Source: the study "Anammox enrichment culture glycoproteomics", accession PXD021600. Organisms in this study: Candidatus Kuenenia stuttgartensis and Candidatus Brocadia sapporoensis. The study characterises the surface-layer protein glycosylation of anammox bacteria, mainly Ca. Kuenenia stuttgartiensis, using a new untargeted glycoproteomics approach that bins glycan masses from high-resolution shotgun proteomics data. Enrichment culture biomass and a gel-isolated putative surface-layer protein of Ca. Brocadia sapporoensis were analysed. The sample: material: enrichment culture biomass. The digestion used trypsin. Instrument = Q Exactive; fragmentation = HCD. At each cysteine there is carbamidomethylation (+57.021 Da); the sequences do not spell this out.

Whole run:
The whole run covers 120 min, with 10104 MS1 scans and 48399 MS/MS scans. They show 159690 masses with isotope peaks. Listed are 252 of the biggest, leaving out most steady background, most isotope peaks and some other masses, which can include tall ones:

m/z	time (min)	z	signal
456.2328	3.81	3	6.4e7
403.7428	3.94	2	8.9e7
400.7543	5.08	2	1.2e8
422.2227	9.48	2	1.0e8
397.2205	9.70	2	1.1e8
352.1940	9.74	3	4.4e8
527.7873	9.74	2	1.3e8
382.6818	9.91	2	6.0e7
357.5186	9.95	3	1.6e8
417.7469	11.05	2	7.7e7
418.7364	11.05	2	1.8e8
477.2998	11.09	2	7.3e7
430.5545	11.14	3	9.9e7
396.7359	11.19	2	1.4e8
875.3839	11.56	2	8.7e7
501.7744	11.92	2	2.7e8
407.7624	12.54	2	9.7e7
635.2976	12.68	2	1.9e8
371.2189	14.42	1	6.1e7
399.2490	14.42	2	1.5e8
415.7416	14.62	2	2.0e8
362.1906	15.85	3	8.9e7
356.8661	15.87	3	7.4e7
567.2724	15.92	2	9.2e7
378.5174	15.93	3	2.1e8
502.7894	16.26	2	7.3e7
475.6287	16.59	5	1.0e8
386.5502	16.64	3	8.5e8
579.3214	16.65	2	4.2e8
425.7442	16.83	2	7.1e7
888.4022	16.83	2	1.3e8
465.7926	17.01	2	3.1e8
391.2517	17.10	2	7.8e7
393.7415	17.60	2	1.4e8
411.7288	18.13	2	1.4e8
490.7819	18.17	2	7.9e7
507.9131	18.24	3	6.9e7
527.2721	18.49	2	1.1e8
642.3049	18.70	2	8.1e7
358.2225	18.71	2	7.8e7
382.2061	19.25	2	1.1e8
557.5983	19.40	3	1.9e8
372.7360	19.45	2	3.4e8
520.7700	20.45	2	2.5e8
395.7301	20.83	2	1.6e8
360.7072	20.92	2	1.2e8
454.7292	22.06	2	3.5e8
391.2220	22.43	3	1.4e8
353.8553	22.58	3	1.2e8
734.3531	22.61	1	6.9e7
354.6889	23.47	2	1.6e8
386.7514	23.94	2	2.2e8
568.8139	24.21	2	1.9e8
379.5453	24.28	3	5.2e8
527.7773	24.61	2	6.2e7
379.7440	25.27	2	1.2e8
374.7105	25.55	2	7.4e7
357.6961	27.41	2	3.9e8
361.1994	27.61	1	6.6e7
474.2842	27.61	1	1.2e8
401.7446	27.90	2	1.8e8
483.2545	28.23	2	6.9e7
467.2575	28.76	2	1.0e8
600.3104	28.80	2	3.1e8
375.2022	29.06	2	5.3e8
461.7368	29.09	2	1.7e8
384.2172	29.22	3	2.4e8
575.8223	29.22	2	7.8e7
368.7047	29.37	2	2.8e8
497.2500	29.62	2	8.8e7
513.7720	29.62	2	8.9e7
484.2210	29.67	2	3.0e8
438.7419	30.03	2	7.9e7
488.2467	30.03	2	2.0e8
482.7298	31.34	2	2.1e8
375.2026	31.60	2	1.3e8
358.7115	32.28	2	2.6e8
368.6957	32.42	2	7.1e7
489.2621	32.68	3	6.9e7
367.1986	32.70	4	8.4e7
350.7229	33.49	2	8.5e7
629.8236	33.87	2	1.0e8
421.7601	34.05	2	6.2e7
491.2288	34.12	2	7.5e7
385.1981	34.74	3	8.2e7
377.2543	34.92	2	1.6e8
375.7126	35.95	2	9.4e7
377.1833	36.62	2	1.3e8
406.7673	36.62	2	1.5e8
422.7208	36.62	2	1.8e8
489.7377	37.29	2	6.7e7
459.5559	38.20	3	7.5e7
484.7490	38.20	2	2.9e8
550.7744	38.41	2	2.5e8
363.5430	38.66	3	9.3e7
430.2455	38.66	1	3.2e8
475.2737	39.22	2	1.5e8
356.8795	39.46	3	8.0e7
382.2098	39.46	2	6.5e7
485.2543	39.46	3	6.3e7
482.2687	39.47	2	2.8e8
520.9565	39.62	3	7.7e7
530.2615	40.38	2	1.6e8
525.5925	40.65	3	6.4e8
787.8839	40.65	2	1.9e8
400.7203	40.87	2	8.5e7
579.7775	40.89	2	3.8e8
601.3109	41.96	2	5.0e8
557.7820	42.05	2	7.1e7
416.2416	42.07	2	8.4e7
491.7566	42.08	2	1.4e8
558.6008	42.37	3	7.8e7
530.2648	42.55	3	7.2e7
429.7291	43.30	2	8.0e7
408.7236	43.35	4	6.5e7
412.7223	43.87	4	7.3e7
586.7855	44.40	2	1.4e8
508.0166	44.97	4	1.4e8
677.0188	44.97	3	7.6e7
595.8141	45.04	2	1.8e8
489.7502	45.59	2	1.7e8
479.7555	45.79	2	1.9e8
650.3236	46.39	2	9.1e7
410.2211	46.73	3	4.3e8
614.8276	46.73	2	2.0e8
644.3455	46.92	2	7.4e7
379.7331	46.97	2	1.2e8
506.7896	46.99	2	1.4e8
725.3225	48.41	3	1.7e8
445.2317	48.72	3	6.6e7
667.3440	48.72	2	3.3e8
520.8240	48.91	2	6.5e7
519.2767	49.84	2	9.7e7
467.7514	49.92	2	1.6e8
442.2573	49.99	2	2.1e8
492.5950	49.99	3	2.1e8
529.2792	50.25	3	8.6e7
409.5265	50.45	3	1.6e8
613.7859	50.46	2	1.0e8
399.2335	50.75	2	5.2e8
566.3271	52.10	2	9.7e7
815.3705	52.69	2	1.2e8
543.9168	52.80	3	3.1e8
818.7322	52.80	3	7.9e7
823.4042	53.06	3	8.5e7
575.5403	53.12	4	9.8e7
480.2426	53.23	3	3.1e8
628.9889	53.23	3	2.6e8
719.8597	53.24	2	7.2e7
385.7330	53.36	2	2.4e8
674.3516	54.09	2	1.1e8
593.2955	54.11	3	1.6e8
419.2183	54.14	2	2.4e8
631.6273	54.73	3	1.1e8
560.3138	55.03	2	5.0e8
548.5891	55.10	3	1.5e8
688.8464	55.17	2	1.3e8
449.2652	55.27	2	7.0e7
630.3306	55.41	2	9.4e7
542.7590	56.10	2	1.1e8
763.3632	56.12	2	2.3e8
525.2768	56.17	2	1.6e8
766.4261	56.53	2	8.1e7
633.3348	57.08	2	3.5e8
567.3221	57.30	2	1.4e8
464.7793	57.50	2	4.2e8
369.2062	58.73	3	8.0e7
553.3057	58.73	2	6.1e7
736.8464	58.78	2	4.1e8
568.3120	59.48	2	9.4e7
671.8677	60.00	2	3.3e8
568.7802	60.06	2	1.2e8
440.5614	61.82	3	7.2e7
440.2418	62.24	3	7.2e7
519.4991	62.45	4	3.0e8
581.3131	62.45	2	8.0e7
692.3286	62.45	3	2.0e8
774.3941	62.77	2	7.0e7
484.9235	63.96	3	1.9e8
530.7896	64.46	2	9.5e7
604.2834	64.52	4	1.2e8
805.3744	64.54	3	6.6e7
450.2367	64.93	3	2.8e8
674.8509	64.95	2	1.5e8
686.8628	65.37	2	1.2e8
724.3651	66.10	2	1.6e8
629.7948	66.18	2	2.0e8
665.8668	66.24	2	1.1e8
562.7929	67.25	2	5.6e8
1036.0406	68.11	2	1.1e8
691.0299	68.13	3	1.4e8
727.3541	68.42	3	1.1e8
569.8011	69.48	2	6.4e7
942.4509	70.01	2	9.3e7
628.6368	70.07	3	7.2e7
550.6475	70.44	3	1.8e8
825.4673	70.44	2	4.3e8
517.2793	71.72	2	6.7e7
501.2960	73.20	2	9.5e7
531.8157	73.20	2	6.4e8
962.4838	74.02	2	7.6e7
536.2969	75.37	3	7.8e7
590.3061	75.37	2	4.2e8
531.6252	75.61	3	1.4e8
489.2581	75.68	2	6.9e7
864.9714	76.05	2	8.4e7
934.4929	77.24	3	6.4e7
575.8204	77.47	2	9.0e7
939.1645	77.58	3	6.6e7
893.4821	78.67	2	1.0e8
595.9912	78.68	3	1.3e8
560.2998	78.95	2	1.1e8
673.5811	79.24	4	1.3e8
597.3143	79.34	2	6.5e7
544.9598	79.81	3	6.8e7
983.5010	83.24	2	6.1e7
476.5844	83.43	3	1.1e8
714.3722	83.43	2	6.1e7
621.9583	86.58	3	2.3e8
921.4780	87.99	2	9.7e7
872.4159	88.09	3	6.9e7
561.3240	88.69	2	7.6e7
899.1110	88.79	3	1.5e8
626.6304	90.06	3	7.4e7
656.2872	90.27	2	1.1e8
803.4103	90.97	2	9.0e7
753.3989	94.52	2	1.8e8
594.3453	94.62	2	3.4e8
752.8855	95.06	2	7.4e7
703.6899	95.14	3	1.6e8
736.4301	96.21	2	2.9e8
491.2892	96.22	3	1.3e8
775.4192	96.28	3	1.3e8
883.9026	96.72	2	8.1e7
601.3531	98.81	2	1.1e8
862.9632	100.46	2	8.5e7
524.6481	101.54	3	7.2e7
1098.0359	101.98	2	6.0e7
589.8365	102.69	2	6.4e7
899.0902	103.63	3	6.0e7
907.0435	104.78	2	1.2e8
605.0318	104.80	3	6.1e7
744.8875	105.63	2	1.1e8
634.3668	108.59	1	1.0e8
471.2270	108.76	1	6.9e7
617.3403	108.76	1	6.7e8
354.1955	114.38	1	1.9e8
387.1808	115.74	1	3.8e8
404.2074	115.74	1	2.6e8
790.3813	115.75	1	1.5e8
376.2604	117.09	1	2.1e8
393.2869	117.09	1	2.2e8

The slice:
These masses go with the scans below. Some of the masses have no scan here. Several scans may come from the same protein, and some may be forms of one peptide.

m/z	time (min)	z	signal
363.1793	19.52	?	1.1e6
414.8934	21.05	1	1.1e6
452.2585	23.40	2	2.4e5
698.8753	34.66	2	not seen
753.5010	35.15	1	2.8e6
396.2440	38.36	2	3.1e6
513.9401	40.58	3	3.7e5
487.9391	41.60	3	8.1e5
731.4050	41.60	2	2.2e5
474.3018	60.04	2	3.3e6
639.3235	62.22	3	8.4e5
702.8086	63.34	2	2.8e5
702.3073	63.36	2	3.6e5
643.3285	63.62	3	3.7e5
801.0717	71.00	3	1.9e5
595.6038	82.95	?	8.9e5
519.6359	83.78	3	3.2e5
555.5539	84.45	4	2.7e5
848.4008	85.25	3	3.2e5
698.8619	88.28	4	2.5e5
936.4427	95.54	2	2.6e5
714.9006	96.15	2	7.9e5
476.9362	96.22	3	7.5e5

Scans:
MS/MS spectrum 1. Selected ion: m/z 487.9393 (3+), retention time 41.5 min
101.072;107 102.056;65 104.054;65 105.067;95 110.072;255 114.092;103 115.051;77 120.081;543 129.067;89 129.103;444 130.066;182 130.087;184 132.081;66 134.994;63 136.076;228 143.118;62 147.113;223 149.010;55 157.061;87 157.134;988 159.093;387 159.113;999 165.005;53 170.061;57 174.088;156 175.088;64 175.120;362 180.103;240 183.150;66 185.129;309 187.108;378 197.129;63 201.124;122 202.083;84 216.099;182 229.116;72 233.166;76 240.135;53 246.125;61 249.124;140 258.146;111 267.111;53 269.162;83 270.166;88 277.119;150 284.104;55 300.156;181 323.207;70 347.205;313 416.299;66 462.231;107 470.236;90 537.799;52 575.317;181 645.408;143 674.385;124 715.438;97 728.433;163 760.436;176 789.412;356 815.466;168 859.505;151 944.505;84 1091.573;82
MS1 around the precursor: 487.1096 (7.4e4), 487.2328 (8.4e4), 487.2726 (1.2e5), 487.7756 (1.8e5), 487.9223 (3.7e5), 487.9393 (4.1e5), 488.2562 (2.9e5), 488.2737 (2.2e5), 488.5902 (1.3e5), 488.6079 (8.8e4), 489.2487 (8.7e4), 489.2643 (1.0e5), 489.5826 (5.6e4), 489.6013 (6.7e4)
Sequence: SVAIFESPEVQKK (confidence 0.99)
Source protein: Hypothetical cytochrome c protein (kustd1485, Q1PYR3, Kuenenia stuttgartiensis)
Explained peaks: 147.11 [y1], 728.43 [y6], 815.47 [y7], 944.51 [y8], 1091.57 [y9], 187.11 [b2], 258.15 [b3], 129.10 [y1-H2O], 130.09 [y1-NH3], 240.14 [b3-H2O], 159.11 [a2], 101.07 [immonium Q], 102.06 [immonium E], 120.08 [immonium F]
Apparently also in the isolation window: NSWSQVDTQLKR (3+, m/z 487.92): 175.12 [y1], 202.08 [b2], 416.30 [y3], 645.41 [y5], 760.44 [y6], 859.51 [y7]

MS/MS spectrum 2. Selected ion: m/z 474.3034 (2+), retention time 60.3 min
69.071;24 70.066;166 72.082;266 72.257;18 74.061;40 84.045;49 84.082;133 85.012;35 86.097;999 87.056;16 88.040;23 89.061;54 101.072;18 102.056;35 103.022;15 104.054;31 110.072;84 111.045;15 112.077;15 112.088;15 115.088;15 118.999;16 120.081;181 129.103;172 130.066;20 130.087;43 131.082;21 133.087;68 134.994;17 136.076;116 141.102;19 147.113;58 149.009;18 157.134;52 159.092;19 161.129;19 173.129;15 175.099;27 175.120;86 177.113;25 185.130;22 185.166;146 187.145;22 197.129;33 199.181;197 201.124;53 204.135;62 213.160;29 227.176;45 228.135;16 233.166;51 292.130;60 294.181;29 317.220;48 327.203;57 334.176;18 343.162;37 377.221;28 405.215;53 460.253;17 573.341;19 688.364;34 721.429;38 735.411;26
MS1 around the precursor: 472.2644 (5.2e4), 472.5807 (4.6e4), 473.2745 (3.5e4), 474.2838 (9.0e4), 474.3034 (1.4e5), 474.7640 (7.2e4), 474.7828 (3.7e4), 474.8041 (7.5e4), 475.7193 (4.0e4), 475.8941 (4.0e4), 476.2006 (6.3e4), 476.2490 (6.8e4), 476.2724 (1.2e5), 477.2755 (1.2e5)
Sequence: LIAGYLIGK (confidence 0.95)
Source protein: Hypothetical cytochrome c protein (kustd1485, Q1PYR3, Kuenenia stuttgartiensis)
Explained peaks: 147.11 [y1], 204.14 [y2], 317.22 [y3], 721.43 [y7], 227.18 [b2], 129.10 [y1-H2O], 130.09 [y1-NH3], 199.18 [a2], 292.13 [AGY internal], 334.18 [GYL internal], 405.22 [IAGY internal], 84.08 [immonium K-NH3], 86.10 [immonium L/I], 136.08 [immonium Y]

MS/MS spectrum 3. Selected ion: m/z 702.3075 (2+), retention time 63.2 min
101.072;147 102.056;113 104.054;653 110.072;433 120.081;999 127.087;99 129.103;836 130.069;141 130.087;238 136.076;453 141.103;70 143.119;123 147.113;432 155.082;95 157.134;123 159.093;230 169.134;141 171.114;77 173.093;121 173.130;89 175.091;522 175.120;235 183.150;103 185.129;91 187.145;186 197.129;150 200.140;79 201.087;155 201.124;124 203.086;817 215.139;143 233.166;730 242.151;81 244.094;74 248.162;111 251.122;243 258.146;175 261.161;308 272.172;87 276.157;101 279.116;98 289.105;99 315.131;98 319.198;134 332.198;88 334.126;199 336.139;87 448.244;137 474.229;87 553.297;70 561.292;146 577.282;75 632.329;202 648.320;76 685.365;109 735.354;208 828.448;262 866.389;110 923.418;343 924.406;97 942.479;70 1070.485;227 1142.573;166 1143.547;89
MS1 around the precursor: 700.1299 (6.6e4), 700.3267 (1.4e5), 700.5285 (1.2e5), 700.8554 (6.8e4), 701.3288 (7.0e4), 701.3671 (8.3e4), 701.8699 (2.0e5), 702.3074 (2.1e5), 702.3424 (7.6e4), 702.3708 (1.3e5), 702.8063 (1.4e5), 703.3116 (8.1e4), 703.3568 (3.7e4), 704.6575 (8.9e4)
Sequence: MAMFGMSAEEATK (confidence 0.99)
Source protein: Hypothetical cytochrome c protein (kustd1485, Q1PYR3, Kuenenia stuttgartiensis)
Explained peaks: 147.11 [y1], 248.16 [y2], 319.20 [y3], 448.24 [y4], 577.28 [y5], 648.32 [y6], 735.35 [y7], 866.39 [y8], 923.42 [y9], 1070.49 [y10], 203.09 [b2], 334.13 [b3], 129.10 [y1-H2O], 130.09 [y1-NH3], 175.09 [a2], 336.14 [MFG internal], 102.06 [immonium E], 104.05 [immonium M], 120.08 [immonium F]
Apparently also in the isolation window: FIAENPVAGLDEK (2+, m/z 701.87): 261.16 [b2], 276.16 [y2], 332.20 [b3], 561.29 [y5], 632.33 [y6], 828.45 [y8], 1142.57 [y11]

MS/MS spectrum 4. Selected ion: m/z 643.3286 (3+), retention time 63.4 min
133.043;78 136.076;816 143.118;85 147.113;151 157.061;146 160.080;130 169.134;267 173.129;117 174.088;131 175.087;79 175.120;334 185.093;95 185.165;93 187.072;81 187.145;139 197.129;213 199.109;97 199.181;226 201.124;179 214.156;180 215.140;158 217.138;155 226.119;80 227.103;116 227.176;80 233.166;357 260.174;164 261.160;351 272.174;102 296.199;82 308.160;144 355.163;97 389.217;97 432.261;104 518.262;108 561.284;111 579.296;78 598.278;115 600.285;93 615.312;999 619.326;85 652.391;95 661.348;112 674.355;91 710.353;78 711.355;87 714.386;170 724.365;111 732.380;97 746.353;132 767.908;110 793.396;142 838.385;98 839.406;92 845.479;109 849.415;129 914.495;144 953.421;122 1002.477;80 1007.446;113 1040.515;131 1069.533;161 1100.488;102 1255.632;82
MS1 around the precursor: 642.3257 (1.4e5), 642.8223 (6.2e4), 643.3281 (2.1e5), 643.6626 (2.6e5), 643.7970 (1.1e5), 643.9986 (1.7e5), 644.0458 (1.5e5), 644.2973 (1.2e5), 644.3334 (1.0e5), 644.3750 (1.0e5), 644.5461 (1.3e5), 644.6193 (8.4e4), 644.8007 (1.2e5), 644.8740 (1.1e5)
Sequence: IIAYHVEEGGIMPEE(+14.02)AR (confidence 0.25)
Source protein: Hypothetical cytochrome c protein (kustd1485, Q1PYR3, Kuenenia stuttgartiensis), if the peptide is right
Explained peaks: 175.12 [y1], 389.22 [y3], 518.26 [y4], 615.31 [y5], 308.16 [y5(2+)], 746.35 [y6], 227.18 [b2], 1069.53 [b10], 199.18 [a2], 136.08 [immonium Y]

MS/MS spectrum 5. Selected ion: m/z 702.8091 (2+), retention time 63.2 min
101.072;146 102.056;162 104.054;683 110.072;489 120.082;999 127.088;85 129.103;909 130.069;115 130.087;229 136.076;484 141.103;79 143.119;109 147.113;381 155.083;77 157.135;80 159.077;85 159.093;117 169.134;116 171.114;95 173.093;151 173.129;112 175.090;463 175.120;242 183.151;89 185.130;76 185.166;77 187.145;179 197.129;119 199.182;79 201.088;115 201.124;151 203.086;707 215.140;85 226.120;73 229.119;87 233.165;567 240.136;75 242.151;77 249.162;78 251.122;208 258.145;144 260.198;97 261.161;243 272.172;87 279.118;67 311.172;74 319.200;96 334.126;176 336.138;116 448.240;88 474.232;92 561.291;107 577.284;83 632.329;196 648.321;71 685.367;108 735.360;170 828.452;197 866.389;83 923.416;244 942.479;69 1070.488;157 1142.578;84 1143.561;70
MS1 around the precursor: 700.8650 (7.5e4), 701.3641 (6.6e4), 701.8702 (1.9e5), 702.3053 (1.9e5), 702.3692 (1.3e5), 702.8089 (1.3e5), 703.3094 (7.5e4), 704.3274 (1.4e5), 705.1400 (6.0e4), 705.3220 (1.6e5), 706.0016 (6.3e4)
Sequence: MAMFGMSAEEATK as its M+1 isotope (confidence 0.99)
Source protein: Hypothetical cytochrome c protein (kustd1485, Q1PYR3, Kuenenia stuttgartiensis)
Explained peaks: 147.11 [y1], 319.20 [y3], 448.24 [y4], 577.28 [y5], 648.32 [y6], 735.36 [y7], 866.39 [y8], 923.42 [y9], 1070.49 [y10], 203.09 [b2], 334.13 [b3], 129.10 [y1-H2O], 130.09 [y1-NH3], 175.09 [a2], 336.14 [MFG internal], 102.06 [immonium E], 104.05 [immonium M], 120.08 [immonium F]

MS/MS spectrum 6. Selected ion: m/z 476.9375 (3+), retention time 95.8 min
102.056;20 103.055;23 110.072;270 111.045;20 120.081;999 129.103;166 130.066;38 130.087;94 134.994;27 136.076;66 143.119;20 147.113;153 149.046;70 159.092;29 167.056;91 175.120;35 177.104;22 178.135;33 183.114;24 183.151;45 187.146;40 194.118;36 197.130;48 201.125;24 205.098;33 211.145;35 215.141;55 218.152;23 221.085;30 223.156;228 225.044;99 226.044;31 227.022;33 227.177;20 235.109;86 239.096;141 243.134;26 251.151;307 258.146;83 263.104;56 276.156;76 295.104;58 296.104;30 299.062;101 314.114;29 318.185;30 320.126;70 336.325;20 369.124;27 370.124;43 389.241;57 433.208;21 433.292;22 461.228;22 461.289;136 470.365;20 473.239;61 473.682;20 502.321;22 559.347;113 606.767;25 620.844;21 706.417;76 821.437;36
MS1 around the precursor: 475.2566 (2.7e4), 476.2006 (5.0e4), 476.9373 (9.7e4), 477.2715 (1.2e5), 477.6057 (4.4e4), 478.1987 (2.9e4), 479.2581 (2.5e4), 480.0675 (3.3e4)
Sequence: HIPLFDFGLLEK (confidence 0.99)
Source protein: Hypothetical cytochrome c protein (kustd1485, Q1PYR3, Kuenenia stuttgartiensis)
Explained peaks: 147.11 [y1], 276.16 [y2], 389.24 [y3], 502.32 [y4], 559.35 [y5], 706.42 [y6], 821.44 [y7], 251.15 [b2], 461.29 [b4], 129.10 [y1-H2O], 130.09 [y1-NH3], 258.15 [y2-H2O], 223.16 [a2], 433.29 [a4], 177.10 [FG-CO internal], 183.15 [IP-CO internal], 205.10 [FG internal], 211.15 [IP internal], 215.14 [LE-CO internal], 227.18 [LL internal], 235.11 [FD-CO internal], 243.13 [LE internal], 263.10 [FD internal], 318.19 [FGL internal], 320.13 [DFG internal], 433.21 [DFGL internal], 473.24 [PLFD internal], 102.06 [immonium E], 110.07 [immonium H], 120.08 [immonium F]

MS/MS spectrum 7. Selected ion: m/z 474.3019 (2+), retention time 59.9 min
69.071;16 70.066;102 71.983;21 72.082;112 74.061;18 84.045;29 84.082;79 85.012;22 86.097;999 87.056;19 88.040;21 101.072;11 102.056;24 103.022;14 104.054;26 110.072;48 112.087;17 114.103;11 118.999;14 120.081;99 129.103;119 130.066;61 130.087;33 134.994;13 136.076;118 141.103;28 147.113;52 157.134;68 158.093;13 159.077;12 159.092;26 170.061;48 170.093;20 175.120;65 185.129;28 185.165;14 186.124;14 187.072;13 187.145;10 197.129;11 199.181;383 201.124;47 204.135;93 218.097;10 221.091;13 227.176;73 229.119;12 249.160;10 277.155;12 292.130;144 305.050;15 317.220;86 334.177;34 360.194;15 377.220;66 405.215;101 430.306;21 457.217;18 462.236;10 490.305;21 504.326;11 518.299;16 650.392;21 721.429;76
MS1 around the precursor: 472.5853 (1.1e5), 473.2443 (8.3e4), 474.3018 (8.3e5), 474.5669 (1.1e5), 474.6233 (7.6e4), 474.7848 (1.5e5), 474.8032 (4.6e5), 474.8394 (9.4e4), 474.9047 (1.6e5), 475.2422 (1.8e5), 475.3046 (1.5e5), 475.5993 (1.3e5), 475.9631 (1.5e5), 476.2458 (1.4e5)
Same precursor as scan 2 and at about the same time. The peaks in common include scan 2's b2, y1, y2, y3 and y7.
Sequence: LIAGYLIGK (confidence 0.99)
Source protein: Hypothetical cytochrome c protein (kustd1485, Q1PYR3, Kuenenia stuttgartiensis)
Explained peaks: 147.11 [y1], 204.14 [y2], 317.22 [y3], 430.31 [y4], 650.39 [y6], 721.43 [y7], 227.18 [b2], 518.30 [b5], 129.10 [y1-H2O], 130.09 [y1-NH3], 186.12 [y2-H2O], 199.18 [a2], 490.31 [a5], 157.13 [IA-CO internal], 185.13 [IA internal], 221.09 [GY internal], 249.16 [YL-CO internal], 277.16 [YL internal], 292.13 [AGY internal], 334.18 [GYL internal], 405.22 [IAGY internal], 84.08 [immonium K-NH3], 86.10 [immonium L/I], 136.08 [immonium Y]

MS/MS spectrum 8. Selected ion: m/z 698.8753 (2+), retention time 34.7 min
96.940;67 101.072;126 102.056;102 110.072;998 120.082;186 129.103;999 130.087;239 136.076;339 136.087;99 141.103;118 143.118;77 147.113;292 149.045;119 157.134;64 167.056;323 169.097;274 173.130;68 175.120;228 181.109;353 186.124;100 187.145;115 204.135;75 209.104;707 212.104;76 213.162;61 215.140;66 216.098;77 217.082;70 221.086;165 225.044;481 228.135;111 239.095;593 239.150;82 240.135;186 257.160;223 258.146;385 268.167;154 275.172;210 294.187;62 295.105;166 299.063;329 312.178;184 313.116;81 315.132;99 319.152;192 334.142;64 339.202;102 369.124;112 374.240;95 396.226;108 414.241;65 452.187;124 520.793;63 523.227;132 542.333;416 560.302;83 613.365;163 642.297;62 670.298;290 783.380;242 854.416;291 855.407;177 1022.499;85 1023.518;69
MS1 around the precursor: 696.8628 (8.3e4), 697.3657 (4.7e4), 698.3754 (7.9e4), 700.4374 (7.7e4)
Sequence: HAQDAFIAPAVQK as its M+1 isotope (confidence 0.99)
Source protein: Hypothetical cytochrome c protein (kustd1485, Q1PYR3, Kuenenia stuttgartiensis)
Explained peaks: 147.11 [y1], 275.17 [y2], 374.24 [y3], 542.33 [y5], 613.37 [y6], 209.10 [b2], 452.19 [b4], 523.23 [b5], 670.30 [b6], 783.38 [b7], 854.42 [b8], 1022.50 [b10], 129.10 [y1-H2O], 130.09 [y1-NH3], 257.16 [y2-H2O], 258.15 [y2-NH3], 319.15 [b3-H2O], 181.11 [a2], 642.30 [a6], 141.10 [AP-CO internal], 169.10 [AP internal], 228.14 [VQ internal], 240.14 [APA internal], 268.17 [PAV internal], 315.13 [AQD internal], 334.14 [DAF internal], 339.20 [APAV internal], 396.23 [PAVQ internal], 101.07 [immonium Q], 110.07 [immonium H], 120.08 [immonium F]

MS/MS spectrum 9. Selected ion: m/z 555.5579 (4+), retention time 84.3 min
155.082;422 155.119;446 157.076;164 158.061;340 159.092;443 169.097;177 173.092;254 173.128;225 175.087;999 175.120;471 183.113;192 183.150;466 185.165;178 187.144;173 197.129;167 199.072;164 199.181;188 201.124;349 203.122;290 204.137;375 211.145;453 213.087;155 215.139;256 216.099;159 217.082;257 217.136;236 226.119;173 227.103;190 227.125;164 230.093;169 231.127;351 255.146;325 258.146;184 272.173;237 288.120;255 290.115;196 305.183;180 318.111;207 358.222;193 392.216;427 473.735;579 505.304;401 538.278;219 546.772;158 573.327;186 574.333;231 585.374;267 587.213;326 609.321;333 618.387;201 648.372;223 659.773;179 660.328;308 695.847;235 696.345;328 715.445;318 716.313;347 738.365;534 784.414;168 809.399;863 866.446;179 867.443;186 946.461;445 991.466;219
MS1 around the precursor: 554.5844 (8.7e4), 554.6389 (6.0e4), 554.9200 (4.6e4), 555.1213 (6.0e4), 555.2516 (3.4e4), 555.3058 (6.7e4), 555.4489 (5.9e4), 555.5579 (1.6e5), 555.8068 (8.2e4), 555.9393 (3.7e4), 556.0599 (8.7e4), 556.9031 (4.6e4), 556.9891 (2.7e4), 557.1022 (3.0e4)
Sequence: LSQPDHYLHIDAIPLLSTGK as its M+1 isotope (confidence 0.90)
Source protein: Putative 2-acylglycerophosphoethanolamine acyltransferase/acyl carrier protein synthetase (aas, Q1PXS2, Kuenenia stuttgartiensis)
Explained peaks: 204.14 [y2], 305.18 [y3], 392.22 [y4], 505.30 [y5], 618.39 [y6], 715.45 [y7], 358.22 [y7(2+)], 201.12 [b2], 660.33 [b11(2+)], 695.85 [b12(2+)], 183.11 [b2-H2O], 173.13 [a2], 696.35 [b12(2+) iso1]

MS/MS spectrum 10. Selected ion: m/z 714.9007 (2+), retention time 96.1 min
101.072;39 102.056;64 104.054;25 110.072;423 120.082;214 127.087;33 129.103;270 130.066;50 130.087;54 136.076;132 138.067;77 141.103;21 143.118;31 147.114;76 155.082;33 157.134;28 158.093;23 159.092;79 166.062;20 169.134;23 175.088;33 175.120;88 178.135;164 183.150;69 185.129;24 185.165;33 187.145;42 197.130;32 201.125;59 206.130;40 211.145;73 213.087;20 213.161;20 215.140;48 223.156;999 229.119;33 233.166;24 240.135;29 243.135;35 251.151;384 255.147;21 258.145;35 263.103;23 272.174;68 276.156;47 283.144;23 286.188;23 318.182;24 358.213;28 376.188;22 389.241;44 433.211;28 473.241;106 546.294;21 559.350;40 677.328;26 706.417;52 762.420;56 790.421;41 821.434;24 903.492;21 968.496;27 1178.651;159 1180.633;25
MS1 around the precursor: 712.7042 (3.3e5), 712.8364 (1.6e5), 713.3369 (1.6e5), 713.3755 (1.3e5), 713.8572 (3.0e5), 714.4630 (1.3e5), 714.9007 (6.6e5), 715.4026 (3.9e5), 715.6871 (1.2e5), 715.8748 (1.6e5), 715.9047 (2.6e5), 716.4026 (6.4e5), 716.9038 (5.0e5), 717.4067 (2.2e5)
Same neutral mass as scan 6, in a different charge state and at about the same time. Shared peaks include scan 6's b2, y1, y2, y3, y5 and y6.
Sequence: HIPLFDFGLLEK (confidence 0.99)
Source protein: Hypothetical cytochrome c protein (kustd1485, Q1PYR3, Kuenenia stuttgartiensis)
Explained peaks: 147.11 [y1], 276.16 [y2], 389.24 [y3], 559.35 [y5], 706.42 [y6], 1178.65 [y10], 251.15 [b2], 129.10 [y1-H2O], 130.09 [y1-NH3], 258.15 [y2-H2O], 223.16 [a2], 183.15 [IP-CO internal], 211.15 [IP internal], 215.14 [LE-CO internal], 243.14 [LE internal], 263.10 [FD internal], 318.18 [FGL internal], 358.21 [PLF internal], 376.19 [LFD internal], 433.21 [DFGL internal], 473.24 [PLFD internal], 677.33 [PLFDFG internal], 102.06 [immonium E], 110.07 [immonium H], 120.08 [immonium F]

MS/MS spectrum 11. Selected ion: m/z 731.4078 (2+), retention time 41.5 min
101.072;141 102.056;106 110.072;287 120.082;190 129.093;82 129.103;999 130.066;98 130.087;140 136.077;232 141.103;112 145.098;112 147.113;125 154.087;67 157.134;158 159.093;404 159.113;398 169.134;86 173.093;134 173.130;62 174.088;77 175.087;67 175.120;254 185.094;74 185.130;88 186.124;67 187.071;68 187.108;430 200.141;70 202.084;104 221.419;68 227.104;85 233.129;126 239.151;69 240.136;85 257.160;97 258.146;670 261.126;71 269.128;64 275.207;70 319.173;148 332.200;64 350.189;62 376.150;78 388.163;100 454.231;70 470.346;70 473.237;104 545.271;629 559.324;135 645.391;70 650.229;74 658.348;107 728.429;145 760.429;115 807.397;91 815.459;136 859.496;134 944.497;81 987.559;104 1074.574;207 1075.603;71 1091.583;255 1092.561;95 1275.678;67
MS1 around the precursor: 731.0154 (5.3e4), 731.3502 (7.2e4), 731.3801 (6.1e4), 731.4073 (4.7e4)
Same neutral mass as scan 1, at another charge and at about the same time. Recurring here: scan 1's b2, b3, y1, y6, y7, y8 and y9.
Sequence: SVAIFESPEVQKK (confidence 0.99)
Source protein: Hypothetical cytochrome c protein (kustd1485, Q1PYR3, Kuenenia stuttgartiensis)
Explained peaks: 147.11 [y1], 275.21 [y2], 728.43 [y6], 815.46 [y7], 944.50 [y8], 1091.58 [y9], 1275.68 [y11], 187.11 [b2], 258.15 [b3], 658.35 [b12(2+)], 129.10 [y1-H2O], 130.09 [y1-NH3], 240.14 [b3-H2O], 159.11 [a2], 454.23 [PEVQ internal], 101.07 [immonium Q], 102.06 [immonium E], 120.08 [immonium F]
Apparently also in the isolation window: NSWSQVDTQLKR (2+, m/z 731.38): 175.12 [y1], 388.16 [b3], 760.43 [y6], 859.50 [y7], 987.56 [y8]

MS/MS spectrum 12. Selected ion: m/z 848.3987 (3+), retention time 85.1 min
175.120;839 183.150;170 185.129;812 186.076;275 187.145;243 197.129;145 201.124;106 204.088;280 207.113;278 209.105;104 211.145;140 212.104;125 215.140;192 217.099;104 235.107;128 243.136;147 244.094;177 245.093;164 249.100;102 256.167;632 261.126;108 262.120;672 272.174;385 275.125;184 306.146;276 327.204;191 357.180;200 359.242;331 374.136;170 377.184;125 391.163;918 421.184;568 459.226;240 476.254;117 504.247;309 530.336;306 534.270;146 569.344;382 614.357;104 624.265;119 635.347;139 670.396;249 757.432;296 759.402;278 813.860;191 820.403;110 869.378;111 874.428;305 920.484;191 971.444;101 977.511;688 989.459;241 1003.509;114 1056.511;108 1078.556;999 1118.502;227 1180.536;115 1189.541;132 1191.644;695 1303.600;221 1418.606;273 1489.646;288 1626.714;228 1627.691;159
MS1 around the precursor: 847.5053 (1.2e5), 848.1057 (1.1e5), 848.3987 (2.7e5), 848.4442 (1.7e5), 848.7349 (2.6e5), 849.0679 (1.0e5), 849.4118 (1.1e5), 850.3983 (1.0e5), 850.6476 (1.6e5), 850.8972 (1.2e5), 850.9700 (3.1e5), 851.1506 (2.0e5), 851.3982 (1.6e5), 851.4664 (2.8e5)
Sequence: AIAAYLWQHADNAEDDNDEIIR (confidence 0.99)
Source protein: Hypothetical cytochrome c protein (kustd1485, Q1PYR3, Kuenenia stuttgartiensis)
Explained peaks: 175.12 [y1], 530.34 [y4], 759.40 [y6], 874.43 [y7], 989.46 [y8], 1118.50 [y9], 1189.54 [y10], 1418.61 [y12], 1489.65 [y13], 1626.71 [y14], 813.86 [y14(2+)], 185.13 [b2], 256.17 [b3], 327.20 [b4], 971.44 [y8-H2O], 869.38 [y15-NH3(2+)], 306.15 [AAY internal]
Apparently also in the isolation window: FNEIITGYSPVDIAR (2+, m/z 847.95): 262.12 [b2], 359.24 [y3], 391.16 [b3], 504.25 [b4], 670.40 [y6], 920.48 [y8], 977.51 [y9], 1078.56 [y10], 1191.64 [y11]

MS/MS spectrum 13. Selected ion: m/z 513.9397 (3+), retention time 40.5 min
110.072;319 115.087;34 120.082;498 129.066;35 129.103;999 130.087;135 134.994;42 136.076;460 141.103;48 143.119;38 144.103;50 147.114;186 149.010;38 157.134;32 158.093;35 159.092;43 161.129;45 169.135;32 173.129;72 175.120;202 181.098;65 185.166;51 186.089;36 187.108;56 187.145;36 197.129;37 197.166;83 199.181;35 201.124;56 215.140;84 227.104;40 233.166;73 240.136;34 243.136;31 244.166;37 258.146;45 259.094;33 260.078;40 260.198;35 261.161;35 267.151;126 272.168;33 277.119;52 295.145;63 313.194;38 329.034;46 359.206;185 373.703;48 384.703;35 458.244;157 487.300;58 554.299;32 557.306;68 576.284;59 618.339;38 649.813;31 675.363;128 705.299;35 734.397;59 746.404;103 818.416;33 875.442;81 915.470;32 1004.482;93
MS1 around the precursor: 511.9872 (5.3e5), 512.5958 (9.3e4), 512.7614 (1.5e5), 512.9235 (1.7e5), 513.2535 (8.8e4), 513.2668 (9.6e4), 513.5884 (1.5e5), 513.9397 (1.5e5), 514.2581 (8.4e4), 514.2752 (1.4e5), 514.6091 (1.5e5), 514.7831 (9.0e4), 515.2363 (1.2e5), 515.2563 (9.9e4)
Sequence: KIFFEEAGMKPSR (confidence 0.99)
Source protein: Phosphoribosylformylglycinamidine cyclo-ligase (purM, A0A2C9CJA3, Kuenenia stuttgartiensis)
Explained peaks: 175.12 [y1], 359.21 [y3], 487.30 [y4], 618.34 [y5], 675.36 [y6], 746.40 [y7], 373.70 [y7(2+)], 875.44 [y8], 1004.48 [y9], 576.28 [y10(2+)], 649.81 [y11(2+)], 158.09 [y1-NH3], 120.08 [immonium F]

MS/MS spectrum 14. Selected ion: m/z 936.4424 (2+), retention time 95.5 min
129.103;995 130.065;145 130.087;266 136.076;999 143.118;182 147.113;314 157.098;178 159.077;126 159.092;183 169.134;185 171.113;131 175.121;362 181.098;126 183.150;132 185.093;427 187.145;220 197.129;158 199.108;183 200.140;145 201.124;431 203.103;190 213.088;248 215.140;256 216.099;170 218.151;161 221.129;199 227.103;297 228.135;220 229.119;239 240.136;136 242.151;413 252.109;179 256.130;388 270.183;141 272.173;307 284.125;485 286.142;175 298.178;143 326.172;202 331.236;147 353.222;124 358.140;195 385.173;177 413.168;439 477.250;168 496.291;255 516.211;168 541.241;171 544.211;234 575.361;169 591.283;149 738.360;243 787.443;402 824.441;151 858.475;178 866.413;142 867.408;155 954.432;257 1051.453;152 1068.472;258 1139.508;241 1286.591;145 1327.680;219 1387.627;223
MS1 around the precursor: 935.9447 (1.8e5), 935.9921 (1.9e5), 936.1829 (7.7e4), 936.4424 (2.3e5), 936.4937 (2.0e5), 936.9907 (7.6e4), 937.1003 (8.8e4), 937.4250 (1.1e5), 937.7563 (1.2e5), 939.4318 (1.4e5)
Sequence: MPEGEPADWAPDLMLAK as its M+1 isotope (confidence 0.99)
Source protein: Hypothetical cytochrome c protein (kustd1485, Q1PYR3, Kuenenia stuttgartiensis)
Explained peaks: 147.11 [y1], 218.15 [y2], 331.24 [y3], 575.36 [y5], 787.44 [y7], 858.48 [y8], 1327.68 [y12], 358.14 [b3], 544.21 [b5], 129.10 [y1-H2O], 130.09 [y1-NH3], 200.14 [y2-H2O], 201.12 [y2-NH3], 516.21 [a5], 159.09 [immonium W]

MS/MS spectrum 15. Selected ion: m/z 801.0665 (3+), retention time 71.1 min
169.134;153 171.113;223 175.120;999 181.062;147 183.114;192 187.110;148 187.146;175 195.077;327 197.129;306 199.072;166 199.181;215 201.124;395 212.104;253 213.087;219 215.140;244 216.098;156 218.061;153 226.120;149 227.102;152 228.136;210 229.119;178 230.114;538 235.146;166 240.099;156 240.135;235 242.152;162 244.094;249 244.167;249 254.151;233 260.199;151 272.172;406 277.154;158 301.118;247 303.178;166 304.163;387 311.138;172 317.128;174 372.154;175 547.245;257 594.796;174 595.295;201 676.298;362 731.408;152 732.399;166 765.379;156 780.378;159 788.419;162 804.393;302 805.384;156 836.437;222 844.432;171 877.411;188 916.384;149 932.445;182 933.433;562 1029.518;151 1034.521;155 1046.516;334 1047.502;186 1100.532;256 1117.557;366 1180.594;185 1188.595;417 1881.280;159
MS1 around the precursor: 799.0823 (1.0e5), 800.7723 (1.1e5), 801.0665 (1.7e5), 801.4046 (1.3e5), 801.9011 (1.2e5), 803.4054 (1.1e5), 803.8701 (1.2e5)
Sequence: TQNEQLKEEIAALEKENEER (confidence 0.99)
Source protein: Hypothetical cytochrome c protein (kustd1485, Q1PYR3, Kuenenia stuttgartiensis)
Explained peaks: 175.12 [y1], 304.16 [y2], 547.25 [y4], 676.30 [y5], 804.39 [y6], 933.43 [y7], 1046.52 [y8], 1117.56 [y9], 1188.60 [y10], 594.80 [y10(2+)], 780.38 [y13(2+)], 844.43 [y14(2+)], 1029.52 [y17(2+)], 230.11 [b2], 1100.53 [b9], 212.10 [b2-H2O], 213.09 [b2-NH3], 216.10 [NE-CO internal], 242.15 [QL internal], 244.09 [NE internal], 372.15 [QNE internal], 595.30 [y10(2+) iso1]

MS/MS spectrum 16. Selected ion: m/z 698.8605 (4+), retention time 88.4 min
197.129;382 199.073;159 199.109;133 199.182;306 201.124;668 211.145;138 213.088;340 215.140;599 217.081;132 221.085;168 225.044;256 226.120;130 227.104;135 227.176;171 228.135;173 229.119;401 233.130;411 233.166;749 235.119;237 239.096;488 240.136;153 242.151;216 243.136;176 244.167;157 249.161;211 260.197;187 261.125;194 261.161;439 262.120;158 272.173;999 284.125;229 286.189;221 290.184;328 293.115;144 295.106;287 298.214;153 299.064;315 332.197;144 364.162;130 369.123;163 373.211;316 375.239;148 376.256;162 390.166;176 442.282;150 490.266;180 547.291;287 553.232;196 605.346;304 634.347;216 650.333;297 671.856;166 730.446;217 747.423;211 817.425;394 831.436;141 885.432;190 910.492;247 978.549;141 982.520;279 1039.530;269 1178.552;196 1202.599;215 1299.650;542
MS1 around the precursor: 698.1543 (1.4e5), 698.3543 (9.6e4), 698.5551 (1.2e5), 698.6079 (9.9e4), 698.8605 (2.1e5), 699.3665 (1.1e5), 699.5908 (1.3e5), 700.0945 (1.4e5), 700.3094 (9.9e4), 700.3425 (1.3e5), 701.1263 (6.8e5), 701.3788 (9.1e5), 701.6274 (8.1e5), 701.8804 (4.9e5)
Sequence: LAIFLAAKDEEQYPYEYIEETKK as its M+1 isotope (confidence 0.90)
Source protein: Hypothetical cytochrome c protein (kustd1485, Q1PYR3, Kuenenia stuttgartiensis)
Explained peaks: 376.26 [y3], 634.35 [y5], 747.42 [y6], 910.49 [y7], 1039.53 [y8], 1202.60 [y9], 1299.65 [y10], 650.33 [y10(2+)], 298.21 [b3]

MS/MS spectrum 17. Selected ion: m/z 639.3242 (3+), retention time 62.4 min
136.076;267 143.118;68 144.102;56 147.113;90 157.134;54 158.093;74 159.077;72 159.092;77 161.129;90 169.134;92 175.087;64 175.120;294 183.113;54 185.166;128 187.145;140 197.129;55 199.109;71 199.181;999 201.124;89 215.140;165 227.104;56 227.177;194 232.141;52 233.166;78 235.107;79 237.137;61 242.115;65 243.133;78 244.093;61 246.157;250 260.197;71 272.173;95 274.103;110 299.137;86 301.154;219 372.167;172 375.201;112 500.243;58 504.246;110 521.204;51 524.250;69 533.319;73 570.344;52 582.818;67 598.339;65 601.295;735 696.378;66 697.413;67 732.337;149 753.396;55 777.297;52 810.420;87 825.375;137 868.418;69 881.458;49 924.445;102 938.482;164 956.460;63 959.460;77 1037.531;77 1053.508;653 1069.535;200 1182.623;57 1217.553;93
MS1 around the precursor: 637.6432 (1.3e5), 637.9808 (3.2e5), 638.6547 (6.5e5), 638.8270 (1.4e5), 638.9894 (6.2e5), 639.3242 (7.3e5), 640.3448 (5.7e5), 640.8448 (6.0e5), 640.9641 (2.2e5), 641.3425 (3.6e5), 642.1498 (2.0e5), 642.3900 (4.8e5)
Sequence: IIAYHVEEGGIMPEEAR as its M+2 isotope (confidence 0.99)
Source protein: Hypothetical cytochrome c protein (kustd1485, Q1PYR3, Kuenenia stuttgartiensis)
Explained peaks: 175.12 [y1], 246.16 [y2], 375.20 [y3], 504.25 [y4], 601.30 [y5], 301.15 [y5(2+)], 732.34 [y6], 959.46 [y9], 1217.55 [y11], 227.18 [b2], 598.34 [b5], 697.41 [b6], 1069.54 [b10], 1182.62 [b11], 158.09 [y1-NH3], 199.18 [a2], 570.34 [a5], 199.11 [PE-CO internal], 227.10 [PE internal], 235.11 [AY internal], 237.14 [HV internal], 244.09 [EGG internal], 372.17 [AYH internal], 136.08 [immonium Y]

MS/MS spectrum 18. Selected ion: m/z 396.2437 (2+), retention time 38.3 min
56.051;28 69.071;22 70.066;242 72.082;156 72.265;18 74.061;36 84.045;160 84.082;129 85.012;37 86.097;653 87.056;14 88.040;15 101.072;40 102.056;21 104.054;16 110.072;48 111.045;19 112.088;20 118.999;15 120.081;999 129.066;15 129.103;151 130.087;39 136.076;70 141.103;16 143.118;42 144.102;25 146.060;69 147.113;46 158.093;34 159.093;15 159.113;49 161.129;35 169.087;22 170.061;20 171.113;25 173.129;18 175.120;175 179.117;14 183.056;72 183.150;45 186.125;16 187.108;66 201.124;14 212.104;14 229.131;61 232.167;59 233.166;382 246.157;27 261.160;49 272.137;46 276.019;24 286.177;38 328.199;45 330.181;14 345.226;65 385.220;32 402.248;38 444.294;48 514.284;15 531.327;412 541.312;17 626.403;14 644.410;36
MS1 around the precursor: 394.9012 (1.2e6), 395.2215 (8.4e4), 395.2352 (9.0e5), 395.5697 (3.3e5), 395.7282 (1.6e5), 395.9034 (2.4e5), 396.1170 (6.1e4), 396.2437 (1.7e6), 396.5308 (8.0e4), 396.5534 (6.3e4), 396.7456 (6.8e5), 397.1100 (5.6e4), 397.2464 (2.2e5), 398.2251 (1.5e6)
Sequence: FLSVVAR (confidence 0.99)
Source protein: Hypothetical cytochrome c protein (kustd1485, Q1PYR3, Kuenenia stuttgartiensis)
Explained peaks: 175.12 [y1], 246.16 [y2], 345.23 [y3], 444.29 [y4], 531.33 [y5], 644.41 [y6], 261.16 [b2], 158.09 [y1-NH3], 229.13 [y2-NH3], 328.20 [y3-NH3], 626.40 [y6-H2O], 330.18 [b3-H2O], 233.17 [a2], 143.12 [VA-CO internal], 159.11 [SV-CO internal], 171.11 [VA internal], 173.13 [LS-CO internal], 187.11 [SV internal], 201.12 [LS internal], 286.18 [SVV internal], 72.08 [immonium V], 86.10 [immonium L/I], 112.09 [immonium R-NH3], 120.08 [immonium F]

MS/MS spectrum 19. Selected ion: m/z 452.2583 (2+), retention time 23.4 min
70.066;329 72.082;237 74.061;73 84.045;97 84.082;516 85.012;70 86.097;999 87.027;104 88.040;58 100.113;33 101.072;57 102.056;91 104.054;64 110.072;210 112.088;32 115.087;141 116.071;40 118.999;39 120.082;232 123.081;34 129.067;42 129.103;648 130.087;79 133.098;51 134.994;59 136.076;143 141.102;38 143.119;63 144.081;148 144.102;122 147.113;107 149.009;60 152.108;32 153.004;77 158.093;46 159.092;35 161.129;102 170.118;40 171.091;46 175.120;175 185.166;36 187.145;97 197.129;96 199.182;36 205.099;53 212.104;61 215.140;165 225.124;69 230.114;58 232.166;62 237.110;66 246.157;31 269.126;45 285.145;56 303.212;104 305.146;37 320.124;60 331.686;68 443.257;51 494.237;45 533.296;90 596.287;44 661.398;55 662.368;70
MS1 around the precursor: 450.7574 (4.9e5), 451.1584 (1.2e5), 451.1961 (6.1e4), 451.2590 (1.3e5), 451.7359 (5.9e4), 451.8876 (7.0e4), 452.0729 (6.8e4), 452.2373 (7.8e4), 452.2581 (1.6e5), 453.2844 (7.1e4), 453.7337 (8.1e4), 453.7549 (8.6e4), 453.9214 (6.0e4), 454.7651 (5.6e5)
Sequence: AGIPFDKR (confidence 0.30)
Source protein: Putative 2-acylglycerophosphoethanolamine acyltransferase/acyl carrier protein synthetase (aas, Q1PXS2, Kuenenia stuttgartiensis), if the peptide is right
Explained peaks: 175.12 [y1], 303.21 [y2], 662.37 [y5], 331.69 [y5(2+)], 129.07 [b2], 158.09 [y1-NH3], 101.07 [a2], 443.26 [precursor-H2O(2+)], 70.07 [immonium P], 84.08 [immonium K-NH3], 86.10 [immonium L/I], 88.04 [immonium D], 112.09 [immonium R-NH3], 120.08 [immonium F]

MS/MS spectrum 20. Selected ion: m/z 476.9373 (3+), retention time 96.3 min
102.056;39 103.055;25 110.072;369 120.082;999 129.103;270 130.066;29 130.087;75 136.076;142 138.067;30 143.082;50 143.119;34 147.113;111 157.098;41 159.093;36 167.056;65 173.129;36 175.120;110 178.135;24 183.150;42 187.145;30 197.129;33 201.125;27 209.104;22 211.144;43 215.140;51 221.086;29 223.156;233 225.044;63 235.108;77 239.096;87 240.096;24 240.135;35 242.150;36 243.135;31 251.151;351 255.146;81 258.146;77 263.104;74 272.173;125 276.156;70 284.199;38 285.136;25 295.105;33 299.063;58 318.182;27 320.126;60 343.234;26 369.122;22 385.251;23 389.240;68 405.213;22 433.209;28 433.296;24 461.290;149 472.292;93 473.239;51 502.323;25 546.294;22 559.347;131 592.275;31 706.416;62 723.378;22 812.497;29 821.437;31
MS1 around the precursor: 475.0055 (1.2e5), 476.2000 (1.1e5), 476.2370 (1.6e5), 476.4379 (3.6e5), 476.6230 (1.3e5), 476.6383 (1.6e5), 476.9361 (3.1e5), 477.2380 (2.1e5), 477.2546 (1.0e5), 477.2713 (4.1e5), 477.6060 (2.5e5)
The same precursor as scan 6 and at about the same time. Recurring here: that scan's b4, y1, y2, y3, y4, y5, y6 and y7.
Sequence: HIPLFDFGLLEK (confidence 0.99)
Source protein: Hypothetical cytochrome c protein (kustd1485, Q1PYR3, Kuenenia stuttgartiensis)
Explained peaks: 147.11 [y1], 276.16 [y2], 389.24 [y3], 502.32 [y4], 559.35 [y5], 706.42 [y6], 821.44 [y7], 251.15 [b2], 461.29 [b4], 723.38 [b6], 129.10 [y1-H2O], 130.09 [y1-NH3], 258.15 [y2-H2O], 130.07 [y2-NH3(2+)], 223.16 [a2], 433.30 [a4], 183.15 [IP-CO internal], 211.14 [IP internal], 215.14 [LE-CO internal], 235.11 [FD-CO internal], 243.14 [LE internal], 263.10 [FD internal], 284.20 [GLL internal], 318.18 [FGL internal], 320.13 [DFG internal], 433.21 [DFGL internal], 473.24 [PLFD internal], 102.06 [immonium E], 110.07 [immonium H], 120.08 [immonium F]

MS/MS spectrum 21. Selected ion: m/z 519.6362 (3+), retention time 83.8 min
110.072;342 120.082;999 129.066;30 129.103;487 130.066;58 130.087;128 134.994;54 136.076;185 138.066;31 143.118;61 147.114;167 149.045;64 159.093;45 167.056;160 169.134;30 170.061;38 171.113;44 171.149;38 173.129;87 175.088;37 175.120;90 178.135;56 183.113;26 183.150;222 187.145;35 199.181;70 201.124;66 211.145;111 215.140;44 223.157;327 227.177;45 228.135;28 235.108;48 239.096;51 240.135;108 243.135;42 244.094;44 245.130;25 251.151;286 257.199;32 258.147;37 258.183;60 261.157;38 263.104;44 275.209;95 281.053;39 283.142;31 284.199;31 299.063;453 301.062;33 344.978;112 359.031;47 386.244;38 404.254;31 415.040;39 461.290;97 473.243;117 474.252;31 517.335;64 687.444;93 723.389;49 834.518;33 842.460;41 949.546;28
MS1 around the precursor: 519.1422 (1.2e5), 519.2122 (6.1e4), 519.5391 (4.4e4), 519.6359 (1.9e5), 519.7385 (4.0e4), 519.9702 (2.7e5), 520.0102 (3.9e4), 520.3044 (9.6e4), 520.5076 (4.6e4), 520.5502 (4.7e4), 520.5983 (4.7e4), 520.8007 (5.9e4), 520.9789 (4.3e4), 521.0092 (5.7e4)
Against scan 6, the neutral mass is about 128.10 Da heavier. Shared peaks include that scan's b2, b4 and y1. Shifted by that mass: that scan's y2 to 404.25 (y3 here), y3 to 517.34 (y4 here), y5 to 687.44 (y6 here), y6 to 834.52 (y7 here), y7 to 949.55 (y8 here).
Sequence: HIPLFDFGLLEKK (confidence 0.99)
Source protein: Hypothetical cytochrome c protein (kustd1485, Q1PYR3, Kuenenia stuttgartiensis)
Explained peaks: 147.11 [y1], 275.21 [y2], 404.25 [y3], 517.34 [y4], 687.44 [y6], 834.52 [y7], 949.55 [y8], 251.15 [b2], 461.29 [b4], 723.39 [b6], 129.10 [y1-H2O], 130.09 [y1-NH3], 257.20 [y2-H2O], 258.18 [y2-NH3], 386.24 [y3-H2O], 223.16 [a2], 143.12 [GL-CO internal], 171.11 [GL internal], 183.15 [IP-CO internal], 199.18 [LL-CO internal], 211.15 [IP internal], 215.14 [LE-CO internal], 227.18 [LL internal], 235.11 [FD-CO internal], 240.14 [EK-H2O internal], 243.14 [LE internal], 258.15 [EK internal], 263.10 [FD internal], 284.20 [GLL internal], 473.24 [PLFD internal], 110.07 [immonium H], 120.08 [immonium F]

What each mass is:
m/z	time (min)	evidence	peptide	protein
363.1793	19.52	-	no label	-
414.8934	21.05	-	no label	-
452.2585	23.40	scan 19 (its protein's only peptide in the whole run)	AGIPFDKR (only a guess)	aas, if the peptide is right (rests on one peptide)
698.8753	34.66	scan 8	HAQDAFIAPAVQK as its M+1 isotope	Hypothetical cytochrome c protein (Q1PYR3)
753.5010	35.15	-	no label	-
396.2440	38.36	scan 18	FLSVVAR	Hypothetical cytochrome c protein (Q1PYR3)
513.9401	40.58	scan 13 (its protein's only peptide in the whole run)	KIFFEEAGMKPSR	purM (rests on one peptide)
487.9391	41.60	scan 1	SVAIFESPEVQKK	Hypothetical cytochrome c protein (Q1PYR3)
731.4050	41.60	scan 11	SVAIFESPEVQKK	Hypothetical cytochrome c protein (Q1PYR3)
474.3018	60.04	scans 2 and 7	LIAGYLIGK	Hypothetical cytochrome c protein (Q1PYR3)
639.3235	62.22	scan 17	IIAYHVEEGGIMPEEAR as its M+2 isotope	Hypothetical cytochrome c protein (Q1PYR3)
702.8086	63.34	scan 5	MAMFGMSAEEATK as its M+1 isotope	Hypothetical cytochrome c protein (Q1PYR3)
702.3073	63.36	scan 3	MAMFGMSAEEATK	Hypothetical cytochrome c protein (Q1PYR3)
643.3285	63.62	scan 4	IIAYHVEEGGIMPEE(+14.02)AR (only a guess)	Hypothetical cytochrome c protein (Q1PYR3), if the peptide is right
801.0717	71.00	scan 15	TQNEQLKEEIAALEKENEER	Hypothetical cytochrome c protein (Q1PYR3)
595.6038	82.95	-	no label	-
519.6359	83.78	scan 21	HIPLFDFGLLEKK	Hypothetical cytochrome c protein (Q1PYR3)
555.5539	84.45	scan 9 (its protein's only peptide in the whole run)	LSQPDHYLHIDAIPLLSTGK as its M+1 isotope	aas (rests on one peptide)
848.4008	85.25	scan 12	AIAAYLWQHADNAEDDNDEIIR	Hypothetical cytochrome c protein (Q1PYR3)
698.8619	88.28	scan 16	LAIFLAAKDEEQYPYEYIEETKK as its M+1 isotope	Hypothetical cytochrome c protein (Q1PYR3)
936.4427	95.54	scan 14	MPEGEPADWAPDLMLAK as its M+1 isotope	Hypothetical cytochrome c protein (Q1PYR3)
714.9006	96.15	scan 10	HIPLFDFGLLEK	Hypothetical cytochrome c protein (Q1PYR3)
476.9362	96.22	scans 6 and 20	HIPLFDFGLLEK	Hypothetical cytochrome c protein (Q1PYR3)

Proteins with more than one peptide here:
- Scans 1, 2, 3, 5, 6, 7, 8, 10, 11, 12, 14, 15, 16, 17, 18, 20 and 21: 12 peptides of Hypothetical cytochrome c protein (kustd1485, Q1PYR3, Kuenenia stuttgartiensis). These scans cover residues 71-83, 93-105, 126-132, 145-164, 402-423, 499-507, 567-579, 749-765, 802-837 and 875-891 of its 948 residues. Scan 4 may belong here too.